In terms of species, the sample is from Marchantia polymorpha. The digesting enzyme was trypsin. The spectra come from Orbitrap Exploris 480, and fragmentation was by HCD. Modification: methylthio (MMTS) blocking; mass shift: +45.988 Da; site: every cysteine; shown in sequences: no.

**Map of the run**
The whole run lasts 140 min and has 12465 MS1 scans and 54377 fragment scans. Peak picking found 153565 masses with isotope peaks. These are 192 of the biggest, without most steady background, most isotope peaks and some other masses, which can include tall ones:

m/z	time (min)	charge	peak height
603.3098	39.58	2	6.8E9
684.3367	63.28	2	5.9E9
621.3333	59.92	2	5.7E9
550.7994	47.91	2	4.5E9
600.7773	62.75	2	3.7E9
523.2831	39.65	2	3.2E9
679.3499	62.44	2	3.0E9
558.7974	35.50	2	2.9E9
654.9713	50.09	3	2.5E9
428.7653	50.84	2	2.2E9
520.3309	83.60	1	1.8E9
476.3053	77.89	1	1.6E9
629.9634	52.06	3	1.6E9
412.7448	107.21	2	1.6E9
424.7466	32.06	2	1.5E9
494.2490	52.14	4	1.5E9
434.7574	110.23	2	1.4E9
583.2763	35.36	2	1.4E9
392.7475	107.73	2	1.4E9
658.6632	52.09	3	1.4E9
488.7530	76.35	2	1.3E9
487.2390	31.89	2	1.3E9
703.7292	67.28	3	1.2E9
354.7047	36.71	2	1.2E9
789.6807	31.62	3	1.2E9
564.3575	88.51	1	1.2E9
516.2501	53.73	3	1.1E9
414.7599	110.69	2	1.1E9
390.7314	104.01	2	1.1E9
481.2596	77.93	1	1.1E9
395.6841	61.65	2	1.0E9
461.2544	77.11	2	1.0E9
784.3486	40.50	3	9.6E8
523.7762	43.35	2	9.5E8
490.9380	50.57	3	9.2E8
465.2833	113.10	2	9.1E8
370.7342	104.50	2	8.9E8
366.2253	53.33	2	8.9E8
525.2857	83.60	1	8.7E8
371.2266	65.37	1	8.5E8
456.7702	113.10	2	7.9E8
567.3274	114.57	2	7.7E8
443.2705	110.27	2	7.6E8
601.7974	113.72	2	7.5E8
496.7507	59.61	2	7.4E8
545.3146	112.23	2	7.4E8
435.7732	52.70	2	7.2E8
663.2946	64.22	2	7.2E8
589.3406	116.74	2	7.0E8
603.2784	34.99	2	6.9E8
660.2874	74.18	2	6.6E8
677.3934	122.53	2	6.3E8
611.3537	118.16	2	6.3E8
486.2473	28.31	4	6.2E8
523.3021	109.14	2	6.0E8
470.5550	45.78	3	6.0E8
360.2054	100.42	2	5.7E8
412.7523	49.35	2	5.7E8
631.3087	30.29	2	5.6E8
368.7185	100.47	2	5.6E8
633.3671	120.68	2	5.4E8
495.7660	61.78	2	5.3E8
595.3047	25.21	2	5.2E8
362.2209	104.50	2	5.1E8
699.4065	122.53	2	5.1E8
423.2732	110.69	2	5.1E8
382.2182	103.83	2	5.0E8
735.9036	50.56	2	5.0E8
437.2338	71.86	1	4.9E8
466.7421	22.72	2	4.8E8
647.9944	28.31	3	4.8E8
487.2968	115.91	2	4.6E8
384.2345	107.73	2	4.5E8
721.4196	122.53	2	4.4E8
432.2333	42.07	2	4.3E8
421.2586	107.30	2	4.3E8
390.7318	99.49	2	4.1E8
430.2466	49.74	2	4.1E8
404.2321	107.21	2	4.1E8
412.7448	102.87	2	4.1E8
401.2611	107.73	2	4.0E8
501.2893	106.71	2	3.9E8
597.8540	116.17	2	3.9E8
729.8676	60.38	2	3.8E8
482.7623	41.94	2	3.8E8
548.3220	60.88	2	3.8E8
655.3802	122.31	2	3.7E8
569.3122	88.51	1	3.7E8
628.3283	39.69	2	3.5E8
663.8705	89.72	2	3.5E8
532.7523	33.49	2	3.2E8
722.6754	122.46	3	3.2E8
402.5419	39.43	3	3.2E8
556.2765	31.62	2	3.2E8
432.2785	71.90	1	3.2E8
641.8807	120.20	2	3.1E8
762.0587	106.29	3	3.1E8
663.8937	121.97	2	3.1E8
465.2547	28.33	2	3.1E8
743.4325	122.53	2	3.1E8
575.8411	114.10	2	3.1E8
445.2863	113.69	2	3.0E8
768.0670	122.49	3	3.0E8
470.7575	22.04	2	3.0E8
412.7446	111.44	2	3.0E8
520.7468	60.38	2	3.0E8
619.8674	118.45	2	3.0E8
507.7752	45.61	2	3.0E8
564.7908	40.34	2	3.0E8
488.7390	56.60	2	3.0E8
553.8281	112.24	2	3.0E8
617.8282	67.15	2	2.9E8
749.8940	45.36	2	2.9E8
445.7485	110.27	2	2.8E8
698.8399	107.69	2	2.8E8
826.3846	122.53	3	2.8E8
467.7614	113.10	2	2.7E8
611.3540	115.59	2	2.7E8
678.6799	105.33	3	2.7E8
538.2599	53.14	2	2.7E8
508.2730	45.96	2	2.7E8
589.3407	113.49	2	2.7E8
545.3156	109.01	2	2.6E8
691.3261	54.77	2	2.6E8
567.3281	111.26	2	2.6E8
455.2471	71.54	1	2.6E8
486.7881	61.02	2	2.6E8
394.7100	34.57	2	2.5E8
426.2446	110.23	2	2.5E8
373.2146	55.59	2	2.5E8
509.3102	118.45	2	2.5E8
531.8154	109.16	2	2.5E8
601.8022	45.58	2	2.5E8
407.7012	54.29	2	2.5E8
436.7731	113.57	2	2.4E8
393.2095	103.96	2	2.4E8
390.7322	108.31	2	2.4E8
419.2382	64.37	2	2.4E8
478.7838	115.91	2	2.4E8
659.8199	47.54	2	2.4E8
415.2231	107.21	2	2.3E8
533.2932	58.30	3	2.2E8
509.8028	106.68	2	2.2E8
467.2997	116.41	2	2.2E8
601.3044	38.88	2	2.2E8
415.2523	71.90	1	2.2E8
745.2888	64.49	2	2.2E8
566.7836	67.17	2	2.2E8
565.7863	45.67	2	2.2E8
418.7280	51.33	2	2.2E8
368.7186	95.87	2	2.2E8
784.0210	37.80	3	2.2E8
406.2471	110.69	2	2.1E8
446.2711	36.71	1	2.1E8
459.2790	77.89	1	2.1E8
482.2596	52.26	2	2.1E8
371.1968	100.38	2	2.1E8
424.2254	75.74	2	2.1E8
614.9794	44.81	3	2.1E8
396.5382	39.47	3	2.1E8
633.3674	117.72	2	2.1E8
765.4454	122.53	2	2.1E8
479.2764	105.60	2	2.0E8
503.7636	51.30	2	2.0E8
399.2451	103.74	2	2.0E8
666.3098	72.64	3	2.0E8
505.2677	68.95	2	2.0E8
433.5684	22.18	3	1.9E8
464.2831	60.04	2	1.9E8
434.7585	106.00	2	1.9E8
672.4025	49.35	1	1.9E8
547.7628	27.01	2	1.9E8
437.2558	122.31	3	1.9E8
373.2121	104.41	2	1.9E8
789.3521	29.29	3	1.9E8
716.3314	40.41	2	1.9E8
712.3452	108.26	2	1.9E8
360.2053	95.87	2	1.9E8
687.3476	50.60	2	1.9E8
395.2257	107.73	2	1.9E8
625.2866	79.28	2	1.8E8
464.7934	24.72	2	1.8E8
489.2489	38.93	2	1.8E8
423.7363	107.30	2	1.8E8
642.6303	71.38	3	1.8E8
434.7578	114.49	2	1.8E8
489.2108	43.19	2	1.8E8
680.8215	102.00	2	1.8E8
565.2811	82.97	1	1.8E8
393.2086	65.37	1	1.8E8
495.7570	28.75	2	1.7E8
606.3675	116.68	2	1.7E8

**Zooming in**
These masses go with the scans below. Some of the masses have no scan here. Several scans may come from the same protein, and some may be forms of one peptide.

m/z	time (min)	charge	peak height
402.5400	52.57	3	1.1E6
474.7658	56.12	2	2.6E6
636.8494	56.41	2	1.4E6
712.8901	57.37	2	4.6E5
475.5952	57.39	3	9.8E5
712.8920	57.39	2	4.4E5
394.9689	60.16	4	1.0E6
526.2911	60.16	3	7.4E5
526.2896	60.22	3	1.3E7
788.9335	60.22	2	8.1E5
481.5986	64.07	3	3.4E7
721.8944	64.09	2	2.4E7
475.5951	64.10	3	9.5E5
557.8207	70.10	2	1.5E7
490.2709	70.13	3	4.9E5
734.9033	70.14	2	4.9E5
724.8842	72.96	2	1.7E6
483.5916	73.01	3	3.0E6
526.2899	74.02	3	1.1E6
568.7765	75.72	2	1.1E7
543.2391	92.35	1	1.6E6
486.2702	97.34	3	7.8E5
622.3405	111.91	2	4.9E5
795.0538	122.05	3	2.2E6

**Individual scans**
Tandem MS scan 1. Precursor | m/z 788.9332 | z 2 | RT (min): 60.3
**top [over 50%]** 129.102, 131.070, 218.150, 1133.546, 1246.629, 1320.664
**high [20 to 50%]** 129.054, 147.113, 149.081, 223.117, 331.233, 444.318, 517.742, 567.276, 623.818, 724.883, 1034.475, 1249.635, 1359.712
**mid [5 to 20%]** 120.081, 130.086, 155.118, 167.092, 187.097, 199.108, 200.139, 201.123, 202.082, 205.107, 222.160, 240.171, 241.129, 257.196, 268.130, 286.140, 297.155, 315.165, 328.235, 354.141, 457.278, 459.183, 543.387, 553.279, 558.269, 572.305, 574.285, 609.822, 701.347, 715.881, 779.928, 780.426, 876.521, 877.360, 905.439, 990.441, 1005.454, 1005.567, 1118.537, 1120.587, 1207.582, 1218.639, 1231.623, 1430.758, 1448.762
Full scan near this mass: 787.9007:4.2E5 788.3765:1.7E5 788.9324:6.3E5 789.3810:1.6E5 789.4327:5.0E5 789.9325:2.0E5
Candidates:
1. KKAEDEGFEVLIAK 99%
Source protein: Dihydrolipoyl dehydrogenase (AXG93_369s1030, A0A176VSI1)
Peak identities: y1-H2O 129.102 | y2 218.150 | b11 1246.629 | y12 1320.664 | b10 1133.546 | y1 147.113 | b10 2+ 567.276 | y13 2+ 724.883 | b9 1034.475 | b11 2+ 623.818 | y3 331.233 | b12 1359.712 | b9 2+ 517.742 | y11 1249.635 | y4 444.318 | y10 1120.587 | b2 257.196 | y2-H2O 200.139 | y13 1448.762 | y1-NH3 130.086 | b3 328.235 | y5 543.387 | y9 1005.567 | b13 1430.758 | y8 876.521 | b5 572.305 | prec-NH3 2+ 780.426 | b6 701.347 | y11-H2O 1231.623 | b2-NH3 240.171 | b4 457.278 | F immonium 120.081 | b10-H2O 2+ 558.269 | y2-NH3 201.123 | prec-H2O 2+ 779.928 | b13 2+ 715.881 | b8 905.439 | a11 1218.639

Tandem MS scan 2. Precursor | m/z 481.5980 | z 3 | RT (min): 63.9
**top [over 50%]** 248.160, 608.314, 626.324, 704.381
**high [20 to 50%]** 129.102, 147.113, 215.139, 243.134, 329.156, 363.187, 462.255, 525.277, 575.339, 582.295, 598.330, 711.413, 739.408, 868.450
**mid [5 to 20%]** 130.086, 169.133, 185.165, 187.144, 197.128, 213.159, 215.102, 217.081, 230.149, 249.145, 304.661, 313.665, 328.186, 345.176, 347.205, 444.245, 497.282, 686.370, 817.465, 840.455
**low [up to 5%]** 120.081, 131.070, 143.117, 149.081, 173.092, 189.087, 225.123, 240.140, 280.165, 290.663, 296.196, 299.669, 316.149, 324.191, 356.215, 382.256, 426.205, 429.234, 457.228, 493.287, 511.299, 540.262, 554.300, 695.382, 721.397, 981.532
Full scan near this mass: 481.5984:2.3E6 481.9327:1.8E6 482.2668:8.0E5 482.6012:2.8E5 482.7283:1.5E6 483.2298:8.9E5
Candidates:
1. DGRPVTIELVDTK 99%
Source protein: Dihydrolipoyl dehydrogenase (AXG93_369s1030, A0A176VSI1)
Peak identities: b6 626.324 | y2 248.160 | b6-H2O 608.314 | y6 704.381 | y3 363.187 | y5 575.339 | y4 462.255 | b5 525.277 | b8 868.450 | b7 739.408 | a7 711.413 | b3 329.156 | a6 598.330 | y1 147.113 | int. TI 215.139 | int. IE 243.134 | y1-H2O 129.102 | y6-H2O 686.370 | a5 497.282 | y2-H2O 230.149 | int. TI-CO 187.144 | int. LV-CO 185.165 | int. PV 197.128 | y7 817.465 | y3-H2O 345.176 | y1-NH3 130.086 | b6-H2O 2+ 304.661 | int. VD 215.102 | b6 2+ 313.665 | a8 840.455 | int. PV-CO 169.133 | int. LVD 328.186 | int. LV 213.159 | int. DT 217.081 | y4-H2O 444.245 | y3-H2O 2+ 173.092 | int. IEL 356.215 | int. DT-CO 189.087 | b4 426.205 | int. LVDT 429.234 | int. VDT 316.149 | int. ELVD 457.228 | b7-H2O 721.397 | b9 981.532 | int. IE-H2O 225.123

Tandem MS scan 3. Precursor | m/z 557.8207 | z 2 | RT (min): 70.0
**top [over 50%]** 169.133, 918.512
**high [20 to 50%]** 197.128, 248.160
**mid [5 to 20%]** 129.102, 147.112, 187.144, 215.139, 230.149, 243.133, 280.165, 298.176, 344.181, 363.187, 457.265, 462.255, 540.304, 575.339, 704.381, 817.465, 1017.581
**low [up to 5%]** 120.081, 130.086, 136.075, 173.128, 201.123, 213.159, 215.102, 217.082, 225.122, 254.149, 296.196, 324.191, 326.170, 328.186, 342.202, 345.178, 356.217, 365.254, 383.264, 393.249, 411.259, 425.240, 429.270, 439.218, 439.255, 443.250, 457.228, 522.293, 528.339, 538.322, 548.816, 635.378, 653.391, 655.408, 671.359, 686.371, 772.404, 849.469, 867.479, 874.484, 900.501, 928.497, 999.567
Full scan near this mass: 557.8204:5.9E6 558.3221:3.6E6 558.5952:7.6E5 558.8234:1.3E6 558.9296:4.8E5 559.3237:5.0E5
Compared with scan 2, the neutral mass is about 328.15 Da lighter. The peaks in common include that scan's y1, y2, y3, y4, y5, y6 and y7. Moved by the same mass: that scan's b5 to 197.128 (b2 here), b6 to 298.176 (b3 here), b7 to 411.259 (b4 here), b8 to 540.304 (b5 here), b9 to 653.391 (b6 here).
Candidates:
1. PVTIELVDTK 99%
Source protein: Dihydrolipoyl dehydrogenase (AXG93_369s1030, A0A176VSI1)
Peak identities: a2 169.133 | y8 918.512 | b2 197.128 | y2 248.160 | b3 298.176 | y6 704.381 | y3 363.187 | y6-NH3 2+ 344.181 | y7 817.465 | y9 1017.581 | int. TIEL 457.265 | y5 575.339 | y1-H2O 129.102 | y4 462.255 | int. TI 215.139 | y1 147.112 | int. TI-CO 187.144 | b3-H2O 280.165 | int. IE 243.133 | b5 540.304 | y2-H2O 230.149 | y8-H2O 900.501 | y1-NH3 130.086 | y6-H2O 686.371 | int. VT 201.123 | int. VTIE 443.250 | int. ELVD 457.228 | int. IEL 356.217 | y3-H2O 345.178 | b4 411.259 | b4-H2O 393.249 | b6 653.391 | y9-H2O 999.567 | prec-H2O 2+ 548.816 | int. LVD 328.186 | b6-H2O 635.378 | int. ELV-H2O 324.191 | b8-H2O 849.469 | b5-H2O 522.293 | int. ELV 342.202 | a4 383.264 | int. DT 217.082 | int. VT-CO 173.128 | b8 867.479 | int. VD 215.102 | int. IE-H2O 225.122 | int. LV 213.159

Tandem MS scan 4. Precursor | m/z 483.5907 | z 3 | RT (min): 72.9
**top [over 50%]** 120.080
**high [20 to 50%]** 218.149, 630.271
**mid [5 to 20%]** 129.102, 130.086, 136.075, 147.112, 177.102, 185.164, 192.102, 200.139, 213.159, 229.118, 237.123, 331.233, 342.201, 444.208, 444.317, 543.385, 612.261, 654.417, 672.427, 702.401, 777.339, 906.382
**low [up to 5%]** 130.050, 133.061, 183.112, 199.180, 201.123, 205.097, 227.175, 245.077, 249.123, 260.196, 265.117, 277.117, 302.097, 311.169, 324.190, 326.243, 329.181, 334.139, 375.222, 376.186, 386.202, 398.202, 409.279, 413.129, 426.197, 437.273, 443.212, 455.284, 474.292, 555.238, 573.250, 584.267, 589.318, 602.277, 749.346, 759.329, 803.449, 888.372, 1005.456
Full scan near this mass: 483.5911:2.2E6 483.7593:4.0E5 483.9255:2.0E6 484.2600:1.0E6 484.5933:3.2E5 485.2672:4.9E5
Against scan 1, this peptide measures about 128.10 Da lighter. The peaks in common include that scan's y1, y2, y3, y4 and y5. Shifted by that mass: scan 1's b3 to 200.139 (b2 here), b4 to 329.181 (b3 here), b5 to 444.208 (b4 here), b6 to 573.250 (b5 here), b8 to 777.339 (b7 here).
Candidates:
1. KAEDEGFEVLIAK 99%
Source protein: Dihydrolipoyl dehydrogenase (AXG93_369s1030, A0A176VSI1)
Peak identities: F immonium 120.080 | y2 218.149 | b6 630.271 | y4 444.317 | y5 543.385 | y6 672.427 | y3 331.233 | y1-H2O 129.102 | y1 147.112 | b4 444.208 | b7 777.339 | int. EVL 342.201 | int. EV 229.118 | b8 906.382 | b6-H2O 612.261 | int. VL 213.159 | y1-NH3 130.086 | int. GF-CO 177.102 | b2 200.139 | y6-H2O 654.417 | int. VL-CO 185.164 | int. LI-CO 199.180 | y2-NH3 201.123 | b5 573.250 | b3 329.181 | b2-NH3 183.112 | int. LI 227.175 | int. EVL-H2O 324.190 | int. VLI 326.243 | b7-H2O 759.329 | a7 749.346 | int. FE 277.117 | int. FE-CO 249.123 | a6 602.277 | b5-H2O 555.238 | b4-H2O 426.197 | int. DEG 302.097 | b9 1005.456 | int. FEV 376.186 | int. ED 245.077 | int. EVLI 455.284 | int. GF 205.097 | b3-H2O 311.169 | b8-H2O 888.372 | int. EGF 334.139
Probably mixed in: YTLDVDLK/2 at m/z 483.76, with y2 260.196 | b2 265.117 | y3 375.222 | y4 474.292 | y5 589.318 | y6 702.401 | y7 803.449

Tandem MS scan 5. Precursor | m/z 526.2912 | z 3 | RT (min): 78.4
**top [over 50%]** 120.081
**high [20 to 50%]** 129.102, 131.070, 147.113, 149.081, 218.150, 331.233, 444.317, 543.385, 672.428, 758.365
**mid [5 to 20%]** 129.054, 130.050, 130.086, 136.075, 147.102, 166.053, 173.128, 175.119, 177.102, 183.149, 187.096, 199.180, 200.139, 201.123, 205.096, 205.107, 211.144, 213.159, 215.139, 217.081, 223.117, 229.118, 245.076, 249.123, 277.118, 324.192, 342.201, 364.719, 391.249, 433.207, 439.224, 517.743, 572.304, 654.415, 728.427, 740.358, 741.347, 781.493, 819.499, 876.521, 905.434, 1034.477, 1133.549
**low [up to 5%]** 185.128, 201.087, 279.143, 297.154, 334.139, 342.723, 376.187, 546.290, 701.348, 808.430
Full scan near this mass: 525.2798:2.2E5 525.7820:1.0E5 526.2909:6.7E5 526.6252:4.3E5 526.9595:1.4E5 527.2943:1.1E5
The same neutral mass as scan 1, in a different charge state, but 18 min later. Recurring here: scan 1's b9 2+, b10, y1, y2, y3, y4, y5 and y8.
Candidates:
1. KKAEDEGFEVLIAK 99%
Source protein: Dihydrolipoyl dehydrogenase (AXG93_369s1030, A0A176VSI1)
Peak identities: F immonium 120.081 | y2 218.150 | y6 672.428 | b2 2+ 129.102 | y4 444.317 | y5 543.385 | y3 331.233 | y1 147.113 | b7 758.365 | int. GF-CO 177.102 | int. EVL 342.201 | y2-NH3 201.123 | b9 1034.477 | int. FE 277.118 | y1-NH3 130.086 | y6-H2O 654.415 | b8 905.434 | int. VL 213.159 | int. EV 229.118 | y8 876.521 | b5 572.304 | y2-H2O 200.139 | y7 819.499 | int. FE-CO 249.123 | int. ED 245.076 | int. ED-CO 217.081 | b10 1133.549 | int. EVL-H2O 324.192 | int. GFEV 433.207 | b9 2+ 517.743 | b7-NH3 741.347 | b7-H2O 740.358 | int. GF 205.096 | int. IA 185.128 | b6 701.348 | int. FEV 376.187 | int. AE 201.087 | int. EGF 334.139

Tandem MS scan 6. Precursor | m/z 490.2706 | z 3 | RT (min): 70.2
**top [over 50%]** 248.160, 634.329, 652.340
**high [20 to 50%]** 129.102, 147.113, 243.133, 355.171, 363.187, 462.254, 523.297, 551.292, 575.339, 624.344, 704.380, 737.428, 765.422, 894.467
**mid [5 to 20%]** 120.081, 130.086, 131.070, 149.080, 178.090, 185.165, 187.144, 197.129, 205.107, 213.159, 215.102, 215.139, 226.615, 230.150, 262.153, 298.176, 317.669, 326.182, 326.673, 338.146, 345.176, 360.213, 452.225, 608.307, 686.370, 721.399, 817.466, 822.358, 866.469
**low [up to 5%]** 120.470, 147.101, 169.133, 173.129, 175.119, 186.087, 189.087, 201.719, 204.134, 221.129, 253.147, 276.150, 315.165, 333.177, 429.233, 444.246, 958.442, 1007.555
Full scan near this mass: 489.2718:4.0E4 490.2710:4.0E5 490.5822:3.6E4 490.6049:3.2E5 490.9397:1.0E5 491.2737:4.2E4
Relative to scan 2, this peptide measures about 26.02 Da heavier. Shared peaks include scan 2's y1, y2, y3, y4, y5, y6 and y7. Shifted by that mass, divided by the ion's charge: scan 2's b3 to 355.171, b4 to 452.225, b5 to 551.292, b6 to 652.340, b6 2+ to 326.673.
Candidates:
1. [+26.0157]-DGRPVTIELVDTK 90%
Source protein: Dihydrolipoyl dehydrogenase (AXG93_369s1030, A0A176VSI1)
Peak identities: b6 652.340 | y2 248.160 | b6-H2O 634.329 | y6 704.380 | y3 363.187 | b5 551.292 | y5 575.339 | y4 462.254 | b8 894.467 | a6 624.344 | b3 355.171 | a5 523.297 | int. IE 243.133 | y1-H2O 129.102 | y1 147.113 | a7 737.428 | b7 765.422 | int. TI-CO 187.144 | int. TI 215.139 | y2-H2O 230.150 | y6-H2O 686.370 | b6-H2O 2+ 317.669 | int. LV-CO 185.165 | y3-H2O 345.176 | y1-NH3 130.086 | y7 817.466 | int. PV 197.129 | b3-NH3 338.146 | int. LV 213.159 | b3 2+ 178.090 | a8 866.469 | int. VD 215.102 | b4 452.225 | b6 2+ 326.673 | b4 2+ 226.615 | int. PVT 298.176 | b9 1007.555 | int. PV-CO 169.133 | int. LVDT 429.233 | y4-H2O 444.246 | b5 2+ 276.150

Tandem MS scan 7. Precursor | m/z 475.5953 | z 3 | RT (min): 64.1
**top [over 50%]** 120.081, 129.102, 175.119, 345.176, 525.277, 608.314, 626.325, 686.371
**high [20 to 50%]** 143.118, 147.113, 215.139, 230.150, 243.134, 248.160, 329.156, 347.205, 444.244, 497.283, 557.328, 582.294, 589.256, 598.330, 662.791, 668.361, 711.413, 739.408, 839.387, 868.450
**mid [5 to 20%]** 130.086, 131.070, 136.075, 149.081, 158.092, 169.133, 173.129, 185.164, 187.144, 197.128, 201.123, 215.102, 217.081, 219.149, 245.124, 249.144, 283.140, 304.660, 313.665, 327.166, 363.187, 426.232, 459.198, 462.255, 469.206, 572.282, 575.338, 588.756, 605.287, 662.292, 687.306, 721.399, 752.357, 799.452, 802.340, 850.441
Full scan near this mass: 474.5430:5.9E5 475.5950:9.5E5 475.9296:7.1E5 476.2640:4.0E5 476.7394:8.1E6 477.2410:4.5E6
Candidates: no reliable match

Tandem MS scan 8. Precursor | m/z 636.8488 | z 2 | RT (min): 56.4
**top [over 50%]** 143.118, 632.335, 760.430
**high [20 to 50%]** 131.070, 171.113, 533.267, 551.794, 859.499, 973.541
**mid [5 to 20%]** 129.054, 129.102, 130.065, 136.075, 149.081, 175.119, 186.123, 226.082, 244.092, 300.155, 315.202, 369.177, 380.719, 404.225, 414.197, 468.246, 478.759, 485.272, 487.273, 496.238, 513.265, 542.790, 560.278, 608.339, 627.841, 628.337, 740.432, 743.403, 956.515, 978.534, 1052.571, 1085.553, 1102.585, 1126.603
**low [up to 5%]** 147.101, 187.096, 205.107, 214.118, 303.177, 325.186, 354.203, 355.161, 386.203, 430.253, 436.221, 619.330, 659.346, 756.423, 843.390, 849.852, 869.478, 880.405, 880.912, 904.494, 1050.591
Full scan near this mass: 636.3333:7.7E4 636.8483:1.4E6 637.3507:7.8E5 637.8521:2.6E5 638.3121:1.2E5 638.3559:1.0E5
Candidates:
1. GLENVKVETQR 99%
Source protein: Dihydrolipoyl dehydrogenase (AXG93_369s1030, A0A176VSI1)
Peak identities: y6 760.430 | y5 632.335 | a2 143.118 | y4 533.267 | b2 171.113 | y8 973.541 | y7 859.499 | y9 2+ 551.794 | y3 404.225 | int. EN 244.092 | y1 175.119 | y8 2+ 487.273 | y9 1102.585 | b4 414.197 | y9-H2O 2+ 542.790 | b3 300.155 | prec-NH3 2+ 628.337 | y8-NH3 956.515 | a5 485.272 | b5 513.265 | int. NV-CO 186.123 | y9-NH3 1085.553 | y6 2+ 380.719 | int. EN-H2O 226.082 | b5-NH3 496.238 | prec-H2O 2+ 627.841 | b7 740.432 | y8-NH3 2+ 478.759 | y6-NH3 743.403 | y10 2+ 608.339 | b8 869.478 | y7 2+ 430.253 | y2 303.177 | int. NV 214.118 | a4 386.203

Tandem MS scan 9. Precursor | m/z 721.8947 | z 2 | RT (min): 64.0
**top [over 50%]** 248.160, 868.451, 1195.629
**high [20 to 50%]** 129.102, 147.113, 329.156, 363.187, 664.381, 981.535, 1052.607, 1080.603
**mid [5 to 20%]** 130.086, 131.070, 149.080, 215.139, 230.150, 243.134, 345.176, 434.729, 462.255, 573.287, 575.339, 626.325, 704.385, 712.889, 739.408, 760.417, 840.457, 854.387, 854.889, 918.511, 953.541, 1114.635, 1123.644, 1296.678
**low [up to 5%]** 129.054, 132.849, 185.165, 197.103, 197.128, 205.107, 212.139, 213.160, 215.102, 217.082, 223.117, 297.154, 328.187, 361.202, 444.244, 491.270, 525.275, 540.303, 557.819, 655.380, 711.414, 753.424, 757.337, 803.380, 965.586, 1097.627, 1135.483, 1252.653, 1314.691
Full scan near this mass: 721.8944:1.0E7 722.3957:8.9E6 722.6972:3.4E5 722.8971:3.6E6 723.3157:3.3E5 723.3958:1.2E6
The same neutral mass as scan 2, at another charge and at about the same time. The peaks in common include that scan's b8, b9, y1, y2, y3, y4, y5 and y6.
Candidates:
1. DGRPVTIELVDTK 99%
Source protein: Dihydrolipoyl dehydrogenase (AXG93_369s1030, A0A176VSI1)
Peak identities: b11 1195.629 | y2 248.160 | b8 868.451 | b9 981.535 | b10 1080.603 | y1 147.113 | y3 363.187 | y1-H2O 129.102 | y12 2+ 664.381 | a10 1052.607 | b3 329.156 | y1-NH3 130.086 | b7 739.408 | prec-H2O 2+ 712.889 | y2-H2O 230.150 | b8 2+ 434.729 | int. TI 215.139 | b12 1296.678 | y10 1114.635 | int. IE 243.134 | b6 626.325 | y4 462.255 | y5 575.339 | a9 953.541 | y6 704.385 | y8 918.511 | a8 840.457 | y3-H2O 345.176 | b9 2+ 491.270 | int. PV 197.128 | b5 525.275 | a7 711.414 | int. LVD 328.187 | int. LV-CO 185.165 | b7-H2O 2+ 361.202 | int. PVTIE 540.303 | y12-H2O 2+ 655.380 | int. VD 215.102 | int. DT 217.082 | y4-H2O 444.244 | int. LV 213.160 | y10 2+ 557.819

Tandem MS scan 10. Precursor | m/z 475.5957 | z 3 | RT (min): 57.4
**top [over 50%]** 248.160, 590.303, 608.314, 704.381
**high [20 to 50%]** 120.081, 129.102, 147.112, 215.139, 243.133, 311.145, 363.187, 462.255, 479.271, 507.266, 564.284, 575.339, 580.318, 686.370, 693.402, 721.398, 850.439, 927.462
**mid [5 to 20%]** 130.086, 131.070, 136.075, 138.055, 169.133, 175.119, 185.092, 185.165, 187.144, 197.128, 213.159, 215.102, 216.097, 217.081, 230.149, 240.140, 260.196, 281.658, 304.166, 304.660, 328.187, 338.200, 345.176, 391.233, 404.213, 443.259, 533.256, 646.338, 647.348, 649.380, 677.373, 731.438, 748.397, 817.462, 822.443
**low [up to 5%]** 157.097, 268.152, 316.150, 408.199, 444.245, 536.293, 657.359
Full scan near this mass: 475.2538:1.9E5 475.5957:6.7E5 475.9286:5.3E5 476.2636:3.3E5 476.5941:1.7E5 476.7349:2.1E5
Compared with scan 2, the neutral mass is about 18.01 Da lighter. The peaks in common include scan 2's y1, y2, y3, y4, y5, y6 and y7. Shifted by that mass, divided by the ion's charge: that scan's b3 to 311.145, b4 to 408.199, b5 to 507.266, b6 to 608.314, b6 2+ to 304.660.
Candidates:
1. D[-18.0106]GRPVTIELVDTK 85%
2. something else 15%
Source protein: Dihydrolipoyl dehydrogenase (AXG93_369s1030, A0A176VSI1)
Peak identities: b6 608.314 | y2 248.160 | b6-H2O 590.303 | y6 704.381 | y3 363.187 | y5 575.339 | b5 507.266 | y1 147.112 | b8 850.439 | y1-H2O 129.102 | y4 462.255 | a6 580.318 | a7 693.402 | b7 721.398 | b3 311.145 | int. TI 215.139 | a5 479.271 | int. IE 243.133 | y6-H2O 686.370 | y1-NH3 130.086 | int. PV 197.128 | y2-H2O 230.149 | int. LV-CO 185.165 | int. TI-CO 187.144 | a8 822.443 | b6 2+ 304.660 | y7 817.462 | y3-H2O 345.176 | int. PV-CO 169.133 | int. VD 215.102 | int. DT 217.081 | int. LV 213.159 | int. LVD 328.187 | y12 3+ 443.259 | b4 408.199 | y4-H2O 444.245 | int. VDT 316.150

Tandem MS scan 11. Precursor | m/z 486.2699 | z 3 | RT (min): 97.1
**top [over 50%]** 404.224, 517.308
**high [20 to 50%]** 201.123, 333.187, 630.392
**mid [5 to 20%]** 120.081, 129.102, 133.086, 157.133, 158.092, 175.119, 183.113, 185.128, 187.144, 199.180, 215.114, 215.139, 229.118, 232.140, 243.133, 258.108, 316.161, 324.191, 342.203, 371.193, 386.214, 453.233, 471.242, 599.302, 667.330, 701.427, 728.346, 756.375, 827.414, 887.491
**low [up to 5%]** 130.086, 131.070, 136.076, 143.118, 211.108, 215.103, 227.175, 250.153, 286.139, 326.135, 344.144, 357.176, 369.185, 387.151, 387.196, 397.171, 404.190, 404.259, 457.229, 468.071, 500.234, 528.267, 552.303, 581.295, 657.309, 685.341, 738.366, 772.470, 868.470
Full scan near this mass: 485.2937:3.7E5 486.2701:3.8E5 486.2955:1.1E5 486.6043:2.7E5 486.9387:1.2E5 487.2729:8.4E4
Candidates:
1. EVLEVDAALIATGR 99%
Source protein: Dihydrolipoyl dehydrogenase (AXG93_369s1030, A0A176VSI1)
Peak identities: y4 404.224 | y5 517.308 | y6 630.392 | y3 333.187 | a2 201.123 | int. LE 243.133 | y1 175.119 | b2 229.118 | int. LI-CO 199.180 | y7 701.427 | b3-H2O 324.191 | b4-H2O 453.233 | int. LE-CO 215.139 | y2-NH3 215.114 | b3 342.203 | y1-NH3 158.092 | y4-H2O 386.214 | y9 887.491 | int. DAAL 371.193 | b7 756.375 | b4 471.242 | y3-NH3 316.161 | int. AL-CO 157.133 | y2 232.140 | int. AL 185.128 | b8 827.414 | b6-H2O 667.330 | int. DAA 258.108 | int. LEVD 457.229 | b2-H2O 211.108 | b6 685.341 | int. VDA 286.139 | y4-NH3 387.196 | int. EVD-H2O 326.135 | b5-H2O 552.303 | y8 772.470 | int. EVD 344.144 | y5-H2O 2+ 250.153 | b7-H2O 738.366 | int. LI 227.175 | int. VDAA 357.176 | int. VD 215.103

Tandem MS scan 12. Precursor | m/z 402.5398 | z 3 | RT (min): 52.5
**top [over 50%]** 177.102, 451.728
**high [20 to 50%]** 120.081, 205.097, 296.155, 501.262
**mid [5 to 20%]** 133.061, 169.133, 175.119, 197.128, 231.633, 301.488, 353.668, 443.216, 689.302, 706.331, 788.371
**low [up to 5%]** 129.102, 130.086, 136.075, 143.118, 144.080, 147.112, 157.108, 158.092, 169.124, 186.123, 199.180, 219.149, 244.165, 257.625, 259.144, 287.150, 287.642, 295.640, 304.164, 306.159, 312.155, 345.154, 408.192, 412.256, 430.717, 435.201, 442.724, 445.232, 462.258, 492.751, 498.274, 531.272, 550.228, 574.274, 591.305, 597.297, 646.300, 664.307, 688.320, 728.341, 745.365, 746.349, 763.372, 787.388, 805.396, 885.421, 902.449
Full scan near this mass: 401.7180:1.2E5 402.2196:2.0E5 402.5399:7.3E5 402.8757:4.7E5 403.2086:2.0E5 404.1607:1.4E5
Candidates:
1. GFVPVDERMR 99%
Source protein: Dihydrolipoyl dehydrogenase (AXG93_369s1030, A0A176VSI1)
Peak identities: y7 2+ 451.728 | a2 177.102 | y4 2+ 296.155 | F immonium 120.081 | b2 205.097 | y8 2+ 501.262 | int. VP-CO 169.133 | y1 175.119 | y5-NH3 689.302 | y7-NH3 2+ 443.216 | y6-NH3 788.371 | y5 2+ 353.668 | y7 3+ 301.488 | int. VP 197.128 | y3 2+ 231.633 | y5 706.331 | y4-NH3 574.274 | int. PVD 312.155 | y6 805.396 | y4-H2O 2+ 287.150 | y2 306.159 | y4 591.305 | y7-NH3 885.421 | y7-H2O 2+ 442.724 | b6-H2O 597.297 | y5-NH3 2+ 345.154 | y3-NH3 445.232 | y4-NH3 2+ 287.642 | y3 462.258 | y8-NH3 2+ 492.751 | b3 304.164 | y1-NH3 158.092 | y1-H2O 157.108 | int. PVDERM 728.341 | y7 902.449 | y6-H2O 787.388 | y5-H2O 688.320

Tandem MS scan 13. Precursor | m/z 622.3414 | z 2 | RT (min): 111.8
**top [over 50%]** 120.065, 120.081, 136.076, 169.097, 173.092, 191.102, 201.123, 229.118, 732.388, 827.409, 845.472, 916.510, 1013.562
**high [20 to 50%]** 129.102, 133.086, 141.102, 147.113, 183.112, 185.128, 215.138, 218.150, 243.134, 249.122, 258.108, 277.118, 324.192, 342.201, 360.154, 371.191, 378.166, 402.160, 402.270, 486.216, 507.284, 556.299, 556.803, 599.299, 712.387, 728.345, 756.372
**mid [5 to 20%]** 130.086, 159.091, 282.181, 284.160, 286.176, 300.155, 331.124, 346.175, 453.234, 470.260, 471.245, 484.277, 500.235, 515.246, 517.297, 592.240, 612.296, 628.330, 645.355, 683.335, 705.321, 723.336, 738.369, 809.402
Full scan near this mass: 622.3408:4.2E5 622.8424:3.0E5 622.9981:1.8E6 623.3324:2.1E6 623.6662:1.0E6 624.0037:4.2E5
Relative to scan 11, this peptide measures about 213.12 Da lighter. The peaks in common include that scan's b2, b3, b4, b7 and b8. Moved by the same mass: scan 11's y3 to 120.065 (y1 here), y4 to 191.102 (y2 here).
Candidates:
1. EVLEVDAALIAT 99%
Source protein: Dihydrolipoyl dehydrogenase (AXG93_369s1030, A0A176VSI1)
Peak identities: a2 201.123 | y1 120.065 | y2-H2O 173.092 | y2 191.102 | b8 827.409 | b2 229.118 | int. DAAL 371.191 | b3 342.201 | b7 756.372 | b3-H2O 324.192 | int. DAA 258.108 | b8-H2O 809.402 | y3-H2O 286.176 | b7-H2O 738.369 | b4 471.245 | b4-H2O 453.234

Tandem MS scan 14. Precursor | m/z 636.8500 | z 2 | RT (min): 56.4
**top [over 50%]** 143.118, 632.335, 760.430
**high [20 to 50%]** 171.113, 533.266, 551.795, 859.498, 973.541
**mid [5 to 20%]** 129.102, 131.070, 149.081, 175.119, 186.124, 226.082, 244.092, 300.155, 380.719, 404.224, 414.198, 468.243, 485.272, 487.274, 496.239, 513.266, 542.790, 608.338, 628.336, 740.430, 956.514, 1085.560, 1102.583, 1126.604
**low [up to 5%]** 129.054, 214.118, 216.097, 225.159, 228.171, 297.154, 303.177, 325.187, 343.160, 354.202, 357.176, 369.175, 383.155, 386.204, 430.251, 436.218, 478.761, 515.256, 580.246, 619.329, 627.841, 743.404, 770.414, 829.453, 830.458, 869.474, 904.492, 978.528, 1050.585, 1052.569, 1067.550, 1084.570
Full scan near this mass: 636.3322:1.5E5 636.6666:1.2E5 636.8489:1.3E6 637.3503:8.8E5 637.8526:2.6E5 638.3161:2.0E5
Same precursor as scan 8 and at about the same time. Shared peaks include scan 8's y6 2+, y7, y7 2+, y8, y8 2+, y9, y9 2+ and y10 2+.
Candidates:
1. GLENVKVETQR 99%
Source protein: Dihydrolipoyl dehydrogenase (AXG93_369s1030, A0A176VSI1)
Peak identities: y6 760.430 | y5 632.335 | a2 143.118 | y4 533.266 | b2 171.113 | y7 859.498 | y8 973.541 | y9 2+ 551.795 | y9 1102.583 | y3 404.224 | int. EN 244.092 | y8 2+ 487.274 | b4 414.198 | y9-H2O 2+ 542.790 | y1 175.119 | b3 300.155 | y8-NH3 956.514 | prec-NH3 2+ 628.336 | b5 513.266 | b5-NH3 496.239 | y6 2+ 380.719 | a5 485.272 | int. NV-CO 186.124 | y9-NH3 1085.560 | y10 2+ 608.338 | int. EN-H2O 226.082 | b7 740.430 | y6-NH3 743.404 | y7 2+ 430.251 | prec-H2O 2+ 627.841 | y2 303.177 | y8-NH3 2+ 478.761 | int. NV 214.118 | int. ENV 343.160 | a4 386.204 | b8 869.474 | int. VK 228.171 | y9-H2O 1084.570 | int. LEN 357.176 | y4-H2O 515.256 | int. EN-CO 216.097

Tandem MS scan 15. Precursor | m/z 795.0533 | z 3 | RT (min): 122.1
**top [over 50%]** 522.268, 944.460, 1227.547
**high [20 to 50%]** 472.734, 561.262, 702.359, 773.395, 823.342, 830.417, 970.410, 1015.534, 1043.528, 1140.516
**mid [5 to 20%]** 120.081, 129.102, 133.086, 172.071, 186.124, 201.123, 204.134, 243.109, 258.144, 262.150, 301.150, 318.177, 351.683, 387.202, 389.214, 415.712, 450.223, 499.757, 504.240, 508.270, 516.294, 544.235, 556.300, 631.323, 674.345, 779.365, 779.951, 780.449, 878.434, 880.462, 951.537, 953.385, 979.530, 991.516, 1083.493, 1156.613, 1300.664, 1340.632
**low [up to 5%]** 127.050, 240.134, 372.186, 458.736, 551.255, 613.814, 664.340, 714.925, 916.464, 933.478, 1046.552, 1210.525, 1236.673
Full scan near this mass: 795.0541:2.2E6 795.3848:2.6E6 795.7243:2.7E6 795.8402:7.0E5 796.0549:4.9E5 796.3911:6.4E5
Candidates:
1. M[+15.9949]RVLDAAGNVISGLFCIGDANGK 99%
Source protein: Dihydrolipoyl dehydrogenase (AXG93_369s1030, A0A176VSI1)
Peak identities: b9 944.460 | y12 1227.547 | b10 2+ 522.268 | b10 1043.528 | y8 823.342 | y6 561.262 | y9 970.410 | b9 2+ 472.734 | b8 830.417 | b6 702.359 | b7 773.395 | y11 1140.516 | a10 1015.534 | y7 674.345 | y4 389.214 | y13 1340.632 | F immonium 120.081 | b7 2+ 387.202 | b9-CH4SO 880.462 | y3 318.177 | int. GN 172.071 | b10-CH4SO 979.530 | b5 631.323 | y5 504.240 | y2 204.134 | b8 2+ 415.712 | b13 1300.664 | b6 2+ 351.683 | int. ISG 258.144 | y10 1083.493 | b11 1156.613 | int. IS 201.123 | int. AGN 243.109 | y6-NH3 544.235 | y9-NH3 953.385 | y2-H2O 186.124 | y3-NH3 301.150 | b4 516.294 | y1-H2O 129.102 | y12-NH3 1210.525 | b12-NH3 2+ 613.814 | y4-NH3 372.186 | int. ISG-H2O 240.134 | a9 916.464 | b13-CH4SO 1236.673

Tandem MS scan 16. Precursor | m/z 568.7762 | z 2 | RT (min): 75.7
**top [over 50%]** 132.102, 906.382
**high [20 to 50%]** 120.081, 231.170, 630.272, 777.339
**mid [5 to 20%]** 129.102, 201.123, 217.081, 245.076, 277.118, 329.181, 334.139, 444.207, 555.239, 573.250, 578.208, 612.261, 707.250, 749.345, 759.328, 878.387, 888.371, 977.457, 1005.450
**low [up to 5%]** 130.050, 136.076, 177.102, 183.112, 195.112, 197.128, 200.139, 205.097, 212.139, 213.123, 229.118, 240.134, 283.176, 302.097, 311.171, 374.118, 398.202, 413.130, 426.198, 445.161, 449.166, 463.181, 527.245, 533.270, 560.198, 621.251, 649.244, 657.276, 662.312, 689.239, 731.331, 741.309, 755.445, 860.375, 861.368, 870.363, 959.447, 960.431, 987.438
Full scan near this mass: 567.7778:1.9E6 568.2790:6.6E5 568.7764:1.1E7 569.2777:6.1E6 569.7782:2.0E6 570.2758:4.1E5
Against scan 4, this peptide measures about 312.21 Da lighter. Recurring here: that scan's b2, b3, b4, b5, b6, b7, b8 and b9. Shifted by that mass: scan 4's y4 to 132.102 (y1 here), y5 to 231.170 (y2 here).
Candidates:
1. KAEDEGFEVL 99%
Source protein: Dihydrolipoyl dehydrogenase (AXG93_369s1030, A0A176VSI1)
Peak identities: b8 906.382 | y1 132.102 | b7 777.339 | F immonium 120.081 | b6 630.272 | y2 231.170 | b8-H2O 888.371 | a8 878.387 | b9 1005.450 | b4 444.207 | b7-H2O 759.328 | a7 749.345 | b3 329.181 | b5 573.250 | b6-H2O 612.261 | int. FE 277.118 | a9 977.457 | int. ED 245.076 | int. EGF 334.139 | b5-H2O 555.239 | int. EV-CO 201.123 | int. ED-CO 217.081 | b2-NH3 183.112 | b3-H2O 311.171 | b9-H2O 987.438 | int. DEG 302.097 | int. EV 229.118 | int. GF 205.097 | b4-H2O 426.198 | int. GF-CO 177.102 | b2 200.139 | int. EDE 374.118 | int. DEGF 449.166 | int. EGFE 463.181

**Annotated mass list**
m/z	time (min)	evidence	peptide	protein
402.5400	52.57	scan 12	GFVPVDERMR	Dihydrolipoyl dehydrogenase (A0A176VSI1)
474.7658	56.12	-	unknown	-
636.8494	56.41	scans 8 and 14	GLENVKVETQR	Dihydrolipoyl dehydrogenase (A0A176VSI1)
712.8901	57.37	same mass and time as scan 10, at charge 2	D[-18.0106]GRPVTIELVDTK	Dihydrolipoyl dehydrogenase (A0A176VSI1)
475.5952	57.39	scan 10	D[-18.0106]GRPVTIELVDTK	Dihydrolipoyl dehydrogenase (A0A176VSI1)
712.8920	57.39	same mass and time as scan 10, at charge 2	D[-18.0106]GRPVTIELVDTK	Dihydrolipoyl dehydrogenase (A0A176VSI1)
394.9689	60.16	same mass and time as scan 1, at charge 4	KKAEDEGFEVLIAK	Dihydrolipoyl dehydrogenase (A0A176VSI1)
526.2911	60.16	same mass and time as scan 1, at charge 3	KKAEDEGFEVLIAK	Dihydrolipoyl dehydrogenase (A0A176VSI1)
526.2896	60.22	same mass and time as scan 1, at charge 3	KKAEDEGFEVLIAK	Dihydrolipoyl dehydrogenase (A0A176VSI1)
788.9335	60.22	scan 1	KKAEDEGFEVLIAK	Dihydrolipoyl dehydrogenase (A0A176VSI1)
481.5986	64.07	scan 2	DGRPVTIELVDTK	Dihydrolipoyl dehydrogenase (A0A176VSI1)
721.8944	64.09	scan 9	DGRPVTIELVDTK	Dihydrolipoyl dehydrogenase (A0A176VSI1)
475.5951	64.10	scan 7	unknown	-
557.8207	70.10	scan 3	PVTIELVDTK	Dihydrolipoyl dehydrogenase (A0A176VSI1)
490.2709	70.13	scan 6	[+26.0157]-DGRPVTIELVDTK	Dihydrolipoyl dehydrogenase (A0A176VSI1)
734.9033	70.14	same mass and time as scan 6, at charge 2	[+26.0157]-DGRPVTIELVDTK	Dihydrolipoyl dehydrogenase (A0A176VSI1)
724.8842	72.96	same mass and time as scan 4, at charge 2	KAEDEGFEVLIAK	Dihydrolipoyl dehydrogenase (A0A176VSI1)
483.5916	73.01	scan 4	KAEDEGFEVLIAK	Dihydrolipoyl dehydrogenase (A0A176VSI1)
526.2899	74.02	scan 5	KKAEDEGFEVLIAK	Dihydrolipoyl dehydrogenase (A0A176VSI1)
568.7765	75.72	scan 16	KAEDEGFEVL	Dihydrolipoyl dehydrogenase (A0A176VSI1)
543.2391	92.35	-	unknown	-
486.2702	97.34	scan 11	EVLEVDAALIATGR	Dihydrolipoyl dehydrogenase (A0A176VSI1)
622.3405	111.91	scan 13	EVLEVDAALIAT	Dihydrolipoyl dehydrogenase (A0A176VSI1)
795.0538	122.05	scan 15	M[+15.9949]RVLDAAGNVISGLFCIGDANGK	Dihydrolipoyl dehydrogenase (A0A176VSI1)

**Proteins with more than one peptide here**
- Scans 1, 2, 3, 4, 5, 6, 8, 9, 10, 11, 12, 13, 14, 15 and 16: 10 peptides of Dihydrolipoyl dehydrogenase (AXG93_369s1030, A0A176VSI1). These scans cover residues 337-349, 355-368, 376-417 and 469-482 of its 580 residues.